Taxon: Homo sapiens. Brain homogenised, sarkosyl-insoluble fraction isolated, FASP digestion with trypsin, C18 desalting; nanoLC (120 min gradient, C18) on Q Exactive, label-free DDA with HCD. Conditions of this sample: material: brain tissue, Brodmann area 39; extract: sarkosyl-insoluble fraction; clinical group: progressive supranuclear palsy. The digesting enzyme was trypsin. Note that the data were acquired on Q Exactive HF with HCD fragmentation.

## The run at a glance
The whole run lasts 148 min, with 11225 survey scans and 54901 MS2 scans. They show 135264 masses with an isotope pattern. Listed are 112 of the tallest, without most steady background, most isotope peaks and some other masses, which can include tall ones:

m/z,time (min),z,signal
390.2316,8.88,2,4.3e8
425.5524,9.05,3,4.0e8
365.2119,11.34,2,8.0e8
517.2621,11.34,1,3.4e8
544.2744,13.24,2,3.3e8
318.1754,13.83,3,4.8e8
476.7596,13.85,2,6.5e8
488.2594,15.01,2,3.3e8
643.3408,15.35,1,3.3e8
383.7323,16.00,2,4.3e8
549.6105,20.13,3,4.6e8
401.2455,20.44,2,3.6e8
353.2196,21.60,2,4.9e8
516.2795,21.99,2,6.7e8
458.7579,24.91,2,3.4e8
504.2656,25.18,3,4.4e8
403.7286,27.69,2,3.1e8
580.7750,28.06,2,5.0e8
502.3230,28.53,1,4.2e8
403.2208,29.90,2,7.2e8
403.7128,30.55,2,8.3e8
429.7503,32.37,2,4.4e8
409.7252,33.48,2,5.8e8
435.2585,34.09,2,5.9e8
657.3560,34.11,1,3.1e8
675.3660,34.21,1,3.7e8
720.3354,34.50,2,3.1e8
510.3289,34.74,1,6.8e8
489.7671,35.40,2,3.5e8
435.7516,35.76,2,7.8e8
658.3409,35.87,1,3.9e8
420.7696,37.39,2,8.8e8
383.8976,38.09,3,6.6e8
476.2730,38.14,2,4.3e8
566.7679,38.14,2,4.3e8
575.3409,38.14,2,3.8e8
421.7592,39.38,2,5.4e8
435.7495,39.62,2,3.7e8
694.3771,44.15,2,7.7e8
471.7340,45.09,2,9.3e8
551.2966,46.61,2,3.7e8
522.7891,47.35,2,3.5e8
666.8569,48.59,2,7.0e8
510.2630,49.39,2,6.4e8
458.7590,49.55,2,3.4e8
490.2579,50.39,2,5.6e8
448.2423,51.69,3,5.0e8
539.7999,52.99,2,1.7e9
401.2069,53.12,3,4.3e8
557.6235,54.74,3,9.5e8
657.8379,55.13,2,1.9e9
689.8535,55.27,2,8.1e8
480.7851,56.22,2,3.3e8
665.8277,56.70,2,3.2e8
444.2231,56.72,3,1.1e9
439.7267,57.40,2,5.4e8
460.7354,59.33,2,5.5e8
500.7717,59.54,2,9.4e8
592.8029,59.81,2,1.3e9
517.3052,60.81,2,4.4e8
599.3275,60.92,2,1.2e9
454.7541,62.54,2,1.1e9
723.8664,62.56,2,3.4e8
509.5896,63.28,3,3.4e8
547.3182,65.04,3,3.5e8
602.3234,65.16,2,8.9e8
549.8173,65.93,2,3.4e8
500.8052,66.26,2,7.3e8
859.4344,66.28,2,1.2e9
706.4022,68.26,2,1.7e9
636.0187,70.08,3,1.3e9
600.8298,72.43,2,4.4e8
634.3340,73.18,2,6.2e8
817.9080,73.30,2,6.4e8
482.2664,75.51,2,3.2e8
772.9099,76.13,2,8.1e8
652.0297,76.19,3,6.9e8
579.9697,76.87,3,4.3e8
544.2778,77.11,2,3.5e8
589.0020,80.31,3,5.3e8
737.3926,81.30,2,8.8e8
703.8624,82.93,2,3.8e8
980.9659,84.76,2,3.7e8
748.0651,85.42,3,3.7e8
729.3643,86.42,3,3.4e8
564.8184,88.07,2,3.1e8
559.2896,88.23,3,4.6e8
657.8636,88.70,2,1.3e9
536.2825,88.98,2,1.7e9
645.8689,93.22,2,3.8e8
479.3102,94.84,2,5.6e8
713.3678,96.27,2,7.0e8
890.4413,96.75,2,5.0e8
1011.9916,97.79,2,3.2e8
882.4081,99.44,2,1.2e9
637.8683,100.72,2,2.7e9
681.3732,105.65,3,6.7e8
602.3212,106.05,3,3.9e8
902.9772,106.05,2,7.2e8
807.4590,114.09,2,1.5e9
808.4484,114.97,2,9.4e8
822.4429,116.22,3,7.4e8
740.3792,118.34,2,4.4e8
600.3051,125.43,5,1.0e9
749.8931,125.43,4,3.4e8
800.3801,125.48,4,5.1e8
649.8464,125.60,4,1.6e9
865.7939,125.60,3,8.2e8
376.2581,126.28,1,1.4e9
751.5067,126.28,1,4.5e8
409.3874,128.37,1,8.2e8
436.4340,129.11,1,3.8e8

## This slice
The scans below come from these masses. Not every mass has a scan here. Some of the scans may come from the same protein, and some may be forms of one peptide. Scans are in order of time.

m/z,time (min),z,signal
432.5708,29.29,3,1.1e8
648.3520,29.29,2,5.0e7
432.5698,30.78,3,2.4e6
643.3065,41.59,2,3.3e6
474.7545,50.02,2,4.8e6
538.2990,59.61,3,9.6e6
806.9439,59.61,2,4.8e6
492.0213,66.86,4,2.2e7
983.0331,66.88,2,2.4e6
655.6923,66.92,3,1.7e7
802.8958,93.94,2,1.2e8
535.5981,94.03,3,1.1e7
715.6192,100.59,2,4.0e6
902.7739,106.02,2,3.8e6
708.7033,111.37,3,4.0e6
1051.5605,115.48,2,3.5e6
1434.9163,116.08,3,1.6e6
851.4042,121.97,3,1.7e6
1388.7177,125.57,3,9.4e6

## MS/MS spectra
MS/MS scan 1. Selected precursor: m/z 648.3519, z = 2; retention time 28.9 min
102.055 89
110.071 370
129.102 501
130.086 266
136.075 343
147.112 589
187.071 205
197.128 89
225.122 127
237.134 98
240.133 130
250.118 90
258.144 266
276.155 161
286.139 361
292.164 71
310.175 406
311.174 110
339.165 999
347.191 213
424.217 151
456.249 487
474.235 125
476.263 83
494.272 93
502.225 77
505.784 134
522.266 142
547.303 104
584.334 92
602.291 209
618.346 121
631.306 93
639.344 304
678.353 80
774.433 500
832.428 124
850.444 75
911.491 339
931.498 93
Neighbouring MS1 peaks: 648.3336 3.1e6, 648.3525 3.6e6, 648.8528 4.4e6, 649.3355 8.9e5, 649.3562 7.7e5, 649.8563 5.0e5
Annotated peaks:
147.112: y1
276.155: y2
347.191: y3
547.303: y5
618.346: y6
774.433: y8
911.491: y9
456.249: y9++
505.784: y10++
187.071: b2
286.139: b3
522.266: b5
678.353: b7
850.444: b9
129.102: y1-H2O
130.086: y1-NH3
832.428: b9-H2O
931.498: b10-H2O
102.055: a1
258.144: a3
494.272: a5
639.344: parent-H2O++
237.134: int(VH)
110.071: imm. H
Possible sequences:
1. EGVVHGVATVAEK (99%)
From: Alpha-synuclein (SNCA, P37840)

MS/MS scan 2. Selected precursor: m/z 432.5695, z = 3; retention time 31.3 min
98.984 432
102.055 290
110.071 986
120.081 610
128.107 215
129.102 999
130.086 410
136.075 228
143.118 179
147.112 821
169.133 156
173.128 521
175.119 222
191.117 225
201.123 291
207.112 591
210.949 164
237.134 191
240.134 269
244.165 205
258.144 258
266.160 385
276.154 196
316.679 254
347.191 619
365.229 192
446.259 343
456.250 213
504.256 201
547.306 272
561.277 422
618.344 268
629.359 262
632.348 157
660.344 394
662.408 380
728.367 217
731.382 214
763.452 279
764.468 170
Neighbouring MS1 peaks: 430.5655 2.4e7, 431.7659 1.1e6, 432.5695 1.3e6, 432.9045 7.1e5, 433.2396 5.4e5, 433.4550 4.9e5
The same neutral mass as scan 1, at another charge, but 2 min later. Shared peaks include that scan's y1, y2, y3, y5, y6 and y9++.
Annotated peaks:
147.112: y1
276.154: y2
347.191: y3
446.259: y4
547.306: y5
618.344: y6
456.250: y9++
129.102: y1-H2O
130.086: y1-NH3
504.256: b5-H2O
561.277: b6-H2O
660.344: b7-H2O
731.382: b8-H2O
102.055: a1
258.144: a3
173.128: int(TV-CO)
201.123: int(TV)
237.134: int(VH)
110.071: imm. H
Possible sequences:
1. EGVVHGVATVAEK (99%)
From: Alpha-synuclein (SNCA, P37840)

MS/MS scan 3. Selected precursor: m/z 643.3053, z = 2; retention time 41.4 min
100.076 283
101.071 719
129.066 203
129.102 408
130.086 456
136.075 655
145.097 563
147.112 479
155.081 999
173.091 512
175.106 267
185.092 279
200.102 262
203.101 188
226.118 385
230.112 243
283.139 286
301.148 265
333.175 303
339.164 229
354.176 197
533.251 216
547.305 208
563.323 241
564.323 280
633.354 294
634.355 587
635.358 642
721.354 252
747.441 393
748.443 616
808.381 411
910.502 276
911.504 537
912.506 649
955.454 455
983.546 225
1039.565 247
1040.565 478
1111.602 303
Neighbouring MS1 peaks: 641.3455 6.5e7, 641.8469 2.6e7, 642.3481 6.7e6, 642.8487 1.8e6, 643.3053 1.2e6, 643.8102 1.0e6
Annotated peaks:
147.112: y1
333.175: y3
547.305: y5
721.354: y6
808.381: y7
955.454: y8
203.101: b2
129.102: y1-H2O
130.086: y1-NH3
533.251: y9-H2O++
185.092: b2-H2O
175.106: a2
101.071: imm. Q
Possible sequences:
1. TTQFSC[Propionamide]TLGEK (90%)
From: Fatty acid-binding protein 5 (FABP5, Q01469)

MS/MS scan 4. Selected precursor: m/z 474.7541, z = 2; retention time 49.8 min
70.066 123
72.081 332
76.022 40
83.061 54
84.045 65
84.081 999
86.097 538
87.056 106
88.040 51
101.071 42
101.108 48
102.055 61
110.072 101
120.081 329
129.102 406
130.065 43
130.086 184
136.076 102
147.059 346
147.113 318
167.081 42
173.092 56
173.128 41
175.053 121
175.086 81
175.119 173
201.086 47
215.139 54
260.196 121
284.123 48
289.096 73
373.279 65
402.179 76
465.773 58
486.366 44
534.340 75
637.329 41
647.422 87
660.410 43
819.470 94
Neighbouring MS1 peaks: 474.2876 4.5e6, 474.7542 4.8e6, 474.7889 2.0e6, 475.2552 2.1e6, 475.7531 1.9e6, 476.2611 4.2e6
Annotated peaks:
147.113: y1
260.196: y2
373.279: y3
486.366: y4
660.410: y5
175.053: b2
289.096: b3
129.102: y1-H2O
130.086: y1-NH3
147.059: a2
402.179: int(NC[Propionamide]L)
84.081: imm. K-NH3
86.097: imm. L/I
87.056: imm. N
101.108: imm. K
Possible sequences:
1. ACNC[Propionamide]LLLK (90%)
From: Gamma-enolase (ENO2, P09104) (or a close relative)

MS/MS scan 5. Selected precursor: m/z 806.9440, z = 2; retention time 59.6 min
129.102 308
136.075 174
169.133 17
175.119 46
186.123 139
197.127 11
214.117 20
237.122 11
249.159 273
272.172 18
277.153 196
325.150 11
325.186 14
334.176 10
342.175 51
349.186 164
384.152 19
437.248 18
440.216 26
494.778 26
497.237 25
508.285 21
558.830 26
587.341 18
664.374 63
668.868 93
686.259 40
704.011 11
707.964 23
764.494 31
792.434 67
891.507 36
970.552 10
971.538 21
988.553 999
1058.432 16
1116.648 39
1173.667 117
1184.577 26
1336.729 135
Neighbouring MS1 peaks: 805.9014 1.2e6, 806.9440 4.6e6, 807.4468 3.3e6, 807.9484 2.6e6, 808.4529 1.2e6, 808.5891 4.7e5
Annotated peaks:
175.119: y1
437.248: y3
508.285: y4
664.374: y6
792.434: y7
891.507: y8
988.553: y9
494.778: y9++
1116.648: y10
558.830: y10++
1173.667: y11
587.341: y11++
1336.729: y12
668.868: y12++
277.153: b2
440.216: b3
497.237: b4
249.159: a2
169.133: int(PV-CO)
186.123: int(GK)
197.127: int(PV)
325.186: int(PVQ)
334.176: int(IYG)
349.186: int(YGK)
136.075: imm. Y
Possible sequences:
1. YIYGKPVQGVAYVR (99%)
From: Complement C4-A (C4A, P0C0L4) (or a close relative)

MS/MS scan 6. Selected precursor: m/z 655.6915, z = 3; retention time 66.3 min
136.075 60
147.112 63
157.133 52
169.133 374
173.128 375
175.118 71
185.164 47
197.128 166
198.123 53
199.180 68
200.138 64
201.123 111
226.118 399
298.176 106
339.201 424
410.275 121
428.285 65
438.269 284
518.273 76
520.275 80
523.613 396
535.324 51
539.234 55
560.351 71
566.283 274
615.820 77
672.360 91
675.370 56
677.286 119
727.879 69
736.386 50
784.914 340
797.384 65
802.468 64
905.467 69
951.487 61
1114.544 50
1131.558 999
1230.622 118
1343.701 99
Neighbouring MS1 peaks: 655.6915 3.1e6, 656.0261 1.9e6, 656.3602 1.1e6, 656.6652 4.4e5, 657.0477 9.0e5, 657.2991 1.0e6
Annotated peaks:
175.118: y1
560.351: y4
675.370: y5
905.467: y7
1131.558: y9
566.283: y9++
1230.622: y10
615.820: y10++
1343.701: y11
672.360: y11++
736.386: y12++
784.914: y13++
201.123: b2
298.176: b3
1114.544: y9-NH3
727.879: y12-NH3++
173.128: a2
169.133: int(PV-CO)
197.128: int(PV)
198.123: int(PQ-CO)
226.118: int(PQ)
339.201: int(PQL)
438.269: int(VPQL)
535.324: int(PVPQL)
Possible sequences:
1. SLPVPQLVPETEDEKKR (99%)
From: Cytosolic acyl coenzyme A thioester hydrolase (ACOT7, O00154)

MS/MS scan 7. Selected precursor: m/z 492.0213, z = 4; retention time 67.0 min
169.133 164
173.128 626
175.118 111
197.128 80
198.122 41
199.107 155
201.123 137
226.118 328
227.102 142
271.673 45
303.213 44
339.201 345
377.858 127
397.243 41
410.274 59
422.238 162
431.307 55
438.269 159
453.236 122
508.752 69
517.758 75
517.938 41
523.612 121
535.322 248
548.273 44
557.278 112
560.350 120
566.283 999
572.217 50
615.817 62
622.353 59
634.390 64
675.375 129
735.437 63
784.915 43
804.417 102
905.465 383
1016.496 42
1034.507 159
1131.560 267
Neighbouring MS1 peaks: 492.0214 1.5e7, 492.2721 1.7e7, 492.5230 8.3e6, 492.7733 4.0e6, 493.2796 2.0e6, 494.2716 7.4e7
Same neutral mass as scan 6, at another charge. The peaks in common include that scan's y1, y4, y5, y7, y9, y9++, y10++ and y13++.
Annotated peaks:
175.118: y1
303.213: y2
431.307: y3
560.350: y4
675.375: y5
804.417: y6
905.465: y7
453.236: y7++
1034.507: y8
517.758: y8++
1131.560: y9
566.283: y9++
377.858: y9+++
615.817: y10++
784.915: y13++
523.612: y13+++
201.123: b2
397.243: b4
622.353: b6
735.437: b7
271.673: y4-H2O++
1016.496: y8-H2O
508.752: y8-H2O++
557.278: y9-H2O++
173.128: a2
169.133: int(PV-CO)
197.128: int(PV)
198.122: int(PQ-CO)
199.107: int(PE-CO)
226.118: int(PQ)
227.102: int(PE)
339.201: int(PQL)
422.238: int(PVPQ)
438.269: int(VPQL)
535.322: int(PVPQL)
572.217: int(PETED)
634.390: int(PVPQLV)
Possible sequences:
1. SLPVPQLVPETEDEKKR (99%)
From: Cytosolic acyl coenzyme A thioester hydrolase (ACOT7, O00154)

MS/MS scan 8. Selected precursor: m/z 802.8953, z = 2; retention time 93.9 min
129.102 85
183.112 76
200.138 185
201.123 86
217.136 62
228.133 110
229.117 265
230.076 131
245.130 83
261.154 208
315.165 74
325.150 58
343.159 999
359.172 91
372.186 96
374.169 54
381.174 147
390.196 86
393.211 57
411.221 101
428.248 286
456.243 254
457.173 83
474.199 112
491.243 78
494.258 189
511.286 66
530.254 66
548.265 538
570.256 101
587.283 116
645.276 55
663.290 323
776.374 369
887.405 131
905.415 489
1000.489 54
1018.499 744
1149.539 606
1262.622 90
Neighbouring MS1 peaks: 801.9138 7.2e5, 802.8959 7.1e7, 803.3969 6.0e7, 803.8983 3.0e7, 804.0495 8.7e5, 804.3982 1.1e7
Annotated peaks:
261.154: y2
390.196: y3
491.243: y4
548.265: y5
663.290: y6
776.374: y7
905.415: y8
1018.499: y9
1149.539: y10
1262.622: y11
229.117: b2
343.159: b3
456.243: b4
587.283: b5
129.102: y1-H2O
372.186: y3-H2O
530.254: y5-H2O
645.276: y6-H2O
887.405: y8-H2O
1000.489: y9-H2O
325.150: b3-H2O
570.256: b5-NH3
201.123: a2
315.165: a3
428.248: a4
200.138: int(NL-CO)
217.136: int(LM-CO)
228.133: int(NL)
230.076: int(DN)
245.130: int(LM)
359.172: int(NLM)
374.169: int(MLE)
474.199: int(DNLM)
Possible sequences:
1. LDNLMLELDGTENK (99%)
From: Gamma-enolase (ENO2, P09104)

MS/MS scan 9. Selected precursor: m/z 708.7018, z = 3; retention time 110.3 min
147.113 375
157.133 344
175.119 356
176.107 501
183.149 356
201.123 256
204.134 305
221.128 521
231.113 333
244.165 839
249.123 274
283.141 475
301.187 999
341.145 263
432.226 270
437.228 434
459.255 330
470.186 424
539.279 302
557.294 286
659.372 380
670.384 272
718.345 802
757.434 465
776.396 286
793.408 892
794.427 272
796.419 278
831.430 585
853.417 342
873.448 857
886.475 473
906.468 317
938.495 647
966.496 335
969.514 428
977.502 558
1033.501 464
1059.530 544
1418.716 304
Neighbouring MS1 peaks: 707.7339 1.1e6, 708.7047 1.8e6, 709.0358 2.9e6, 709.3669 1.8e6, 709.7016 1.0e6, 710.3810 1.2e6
Annotated peaks: no assignments
Possible sequences: unidentified

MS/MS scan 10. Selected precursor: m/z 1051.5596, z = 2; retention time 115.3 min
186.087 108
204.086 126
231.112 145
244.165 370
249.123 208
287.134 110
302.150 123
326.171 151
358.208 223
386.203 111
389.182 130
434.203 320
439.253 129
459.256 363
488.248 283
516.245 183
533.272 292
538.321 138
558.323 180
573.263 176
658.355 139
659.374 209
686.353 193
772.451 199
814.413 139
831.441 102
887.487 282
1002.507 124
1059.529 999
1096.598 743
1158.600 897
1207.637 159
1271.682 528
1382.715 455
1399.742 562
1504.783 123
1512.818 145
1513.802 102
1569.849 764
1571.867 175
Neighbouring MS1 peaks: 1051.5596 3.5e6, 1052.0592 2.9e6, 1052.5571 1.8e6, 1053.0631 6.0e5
Annotated peaks:
244.165: y2
358.208: y3
459.256: y4
558.323: y5
659.374: y6
772.451: y7
887.487: y8
1002.507: y9
1059.529: y10
1158.600: y11
1271.682: y12
1399.742: y13
1512.818: y14
1569.849: y15
249.123: b2
434.203: b4
533.272: b5
831.441: b8
1382.715: y13-NH3
231.112: b2-H2O
302.150: b3-H2O
516.245: b5-NH3
573.263: b6-NH3
686.353: b7-NH3
814.413: b8-NH3
186.087: int(AN)
287.134: int(TAN)
386.203: int(TANV)
Possible sequences:
1. FTANVGIQIVGDDLTVTNPK (99%)
From: Gamma-enolase (ENO2, P09104)

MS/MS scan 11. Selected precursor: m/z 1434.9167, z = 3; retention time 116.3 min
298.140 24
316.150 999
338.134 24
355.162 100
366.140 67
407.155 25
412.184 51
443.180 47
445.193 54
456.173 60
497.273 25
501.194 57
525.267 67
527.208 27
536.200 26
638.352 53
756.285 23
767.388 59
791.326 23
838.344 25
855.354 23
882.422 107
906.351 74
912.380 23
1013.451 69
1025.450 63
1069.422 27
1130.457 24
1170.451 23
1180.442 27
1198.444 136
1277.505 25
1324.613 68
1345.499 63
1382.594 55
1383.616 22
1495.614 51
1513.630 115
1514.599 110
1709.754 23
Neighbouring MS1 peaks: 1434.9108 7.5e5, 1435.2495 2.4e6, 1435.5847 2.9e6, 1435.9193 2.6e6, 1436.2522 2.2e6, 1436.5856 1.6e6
Annotated peaks:
316.150: y3
445.193: y4
501.194: b5
855.354: b8
912.380: b9
1025.450: b10
1382.594: b13
1513.630: b14
1709.754: b16
298.140: y3-H2O
1495.614: b14-H2O
355.162: int(PQE)
407.155: int(YQD)
412.184: int(PQEG)
443.180: int(PSEE)
456.173: int(PDNE)
525.267: int(PQEGI)
527.208: int(PDNEA)
536.200: int(QDYE)
638.352: int(PQEGIL)
Possible sequences:
1. NEEGAPQEGILEDMPVDPDNEAYEM[Oxidation]PSEEGYQDYEPEA (55%)
2. something else (45%)
From: Alpha-synuclein (SNCA, P37840), if the peptide is right

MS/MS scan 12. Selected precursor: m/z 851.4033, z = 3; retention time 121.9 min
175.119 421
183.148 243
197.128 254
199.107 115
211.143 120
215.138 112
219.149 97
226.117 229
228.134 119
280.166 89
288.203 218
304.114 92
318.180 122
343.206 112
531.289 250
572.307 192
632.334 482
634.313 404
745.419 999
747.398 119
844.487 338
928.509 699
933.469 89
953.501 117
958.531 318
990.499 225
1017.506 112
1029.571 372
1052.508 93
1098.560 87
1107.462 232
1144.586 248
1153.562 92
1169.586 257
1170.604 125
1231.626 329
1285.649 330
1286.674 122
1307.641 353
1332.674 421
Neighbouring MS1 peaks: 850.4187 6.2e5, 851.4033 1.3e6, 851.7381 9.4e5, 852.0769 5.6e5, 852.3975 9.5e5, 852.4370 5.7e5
Annotated peaks:
175.119: y1
288.203: y2
531.289: y4
632.334: y5
745.419: y6
844.487: y7
958.531: y8
1029.571: y9
1144.586: y10
1231.626: y11
1332.674: y12
228.134: b2
197.128: int(IT-H2O)
215.138: int(IT)
304.114: int(TSD)
Possible sequences:
1. LNEDM[Oxidation]ACSVAGITSDANVLTNELR (99%)
From: Proteasome subunit alpha type-4 (PSMA4, P25789)

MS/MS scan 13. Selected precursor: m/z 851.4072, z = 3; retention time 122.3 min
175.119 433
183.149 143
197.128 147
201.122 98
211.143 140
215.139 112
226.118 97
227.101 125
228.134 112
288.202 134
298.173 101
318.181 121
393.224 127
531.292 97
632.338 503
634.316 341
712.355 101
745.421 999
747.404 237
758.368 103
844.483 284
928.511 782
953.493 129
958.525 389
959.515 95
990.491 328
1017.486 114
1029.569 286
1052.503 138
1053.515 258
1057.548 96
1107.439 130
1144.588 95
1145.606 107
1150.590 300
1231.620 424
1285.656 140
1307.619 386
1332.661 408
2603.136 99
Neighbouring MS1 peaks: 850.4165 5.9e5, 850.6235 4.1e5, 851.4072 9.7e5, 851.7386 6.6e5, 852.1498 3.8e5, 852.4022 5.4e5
Same precursor as scan 12 and at about the same time. Shared peaks include that scan's y5, y6, y7, y8, y9, y10, y11 and y12.
Annotated peaks:
175.119: y1
288.202: y2
531.292: y4
632.338: y5
745.421: y6
844.483: y7
958.525: y8
1029.569: y9
1144.588: y10
1231.620: y11
1332.661: y12
228.134: b2
1107.439: b11
197.128: int(IT-H2O)
215.139: int(IT)
Possible sequences:
1. LNEDM[Oxidation]ACSVAGITSDANVLTNELR (99%)
From: Proteasome subunit alpha type-4 (PSMA4, P25789)

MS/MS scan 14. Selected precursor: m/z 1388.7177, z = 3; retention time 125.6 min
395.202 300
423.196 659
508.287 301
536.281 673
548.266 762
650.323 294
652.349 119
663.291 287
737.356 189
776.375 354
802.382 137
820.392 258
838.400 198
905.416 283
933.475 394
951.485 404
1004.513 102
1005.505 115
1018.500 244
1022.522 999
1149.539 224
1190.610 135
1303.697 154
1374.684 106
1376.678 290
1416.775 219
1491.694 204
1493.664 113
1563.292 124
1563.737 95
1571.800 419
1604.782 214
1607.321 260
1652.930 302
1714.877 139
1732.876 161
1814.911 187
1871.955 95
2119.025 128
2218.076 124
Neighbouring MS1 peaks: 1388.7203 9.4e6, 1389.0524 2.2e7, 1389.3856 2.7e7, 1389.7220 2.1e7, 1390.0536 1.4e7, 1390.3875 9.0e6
Against scan 8, the neutral mass is about 2559.36 Da heavier. Recurring here: that scan's y5, y6, y7, y8, y9 and y10.
Annotated peaks:
548.266: y5
663.291: y6
776.375: y7
905.416: y8
1018.500: y9
1149.539: y10
1376.678: y12
1491.694: y13
1604.782: y14
1732.876: y15
2119.025: y18
2218.076: y19
1374.684: y25++
1571.800: y29++
1607.321: y30++
1814.911: y34++
423.196: b4
536.281: b5
650.323: b6
737.356: b7
838.400: b8
951.485: b9
1022.522: b10
1190.610: b12
1303.697: b13
652.349: b13++
1416.775: b14
1714.877: y15-H2O
1563.292: y29-NH3++
820.392: b8-H2O
933.475: b9-H2O
1004.513: b10-H2O
1005.505: b10-NH3
395.202: a4
508.287: a5
Possible sequences:
1. AVDHINSTIAPALISSGLSVVEQEKLDNLMLELDGTENK (99%)
From: Gamma-enolase (ENO2, P09104)

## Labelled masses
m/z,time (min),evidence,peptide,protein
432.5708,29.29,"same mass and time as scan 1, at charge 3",EGVVHGVATVAEK,SNCA
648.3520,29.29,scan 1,EGVVHGVATVAEK,SNCA
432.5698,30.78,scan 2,EGVVHGVATVAEK,SNCA
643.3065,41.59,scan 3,TTQFSC[Propionamide]TLGEK,FABP5
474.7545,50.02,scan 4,ACNC[Propionamide]LLLK,ENO2 (or a close relative)
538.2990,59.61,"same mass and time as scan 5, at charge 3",YIYGKPVQGVAYVR,C4A (or a close relative)
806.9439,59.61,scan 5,YIYGKPVQGVAYVR,C4A (or a close relative)
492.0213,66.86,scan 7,SLPVPQLVPETEDEKKR,ACOT7
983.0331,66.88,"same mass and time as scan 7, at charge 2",SLPVPQLVPETEDEKKR,ACOT7
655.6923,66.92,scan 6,SLPVPQLVPETEDEKKR,ACOT7
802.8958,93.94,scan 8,LDNLMLELDGTENK,ENO2
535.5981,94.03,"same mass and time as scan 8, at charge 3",LDNLMLELDGTENK,ENO2
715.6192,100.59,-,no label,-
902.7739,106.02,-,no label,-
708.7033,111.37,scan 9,no label,-
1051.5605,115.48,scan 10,FTANVGIQIVGDDLTVTNPK,ENO2
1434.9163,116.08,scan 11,NEEGAPQEGILEDMPVDPDNEAYEM[Oxidation]PSEEGYQDYEPEA (uncertain),"SNCA, if the peptide is right"
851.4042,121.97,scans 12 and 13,LNEDM[Oxidation]ACSVAGITSDANVLTNELR,PSMA4
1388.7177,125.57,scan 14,AVDHINSTIAPALISSGLSVVEQEKLDNLMLELDGTENK,ENO2

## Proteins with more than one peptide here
- Scans 4, 8, 10 and 14: 4 peptides of Gamma-enolase (ENO2, P09104). These scans cover residues 65-103, 307-326 and 336-343 of its 434 residues. 1 of the peptides could also come from a close relative.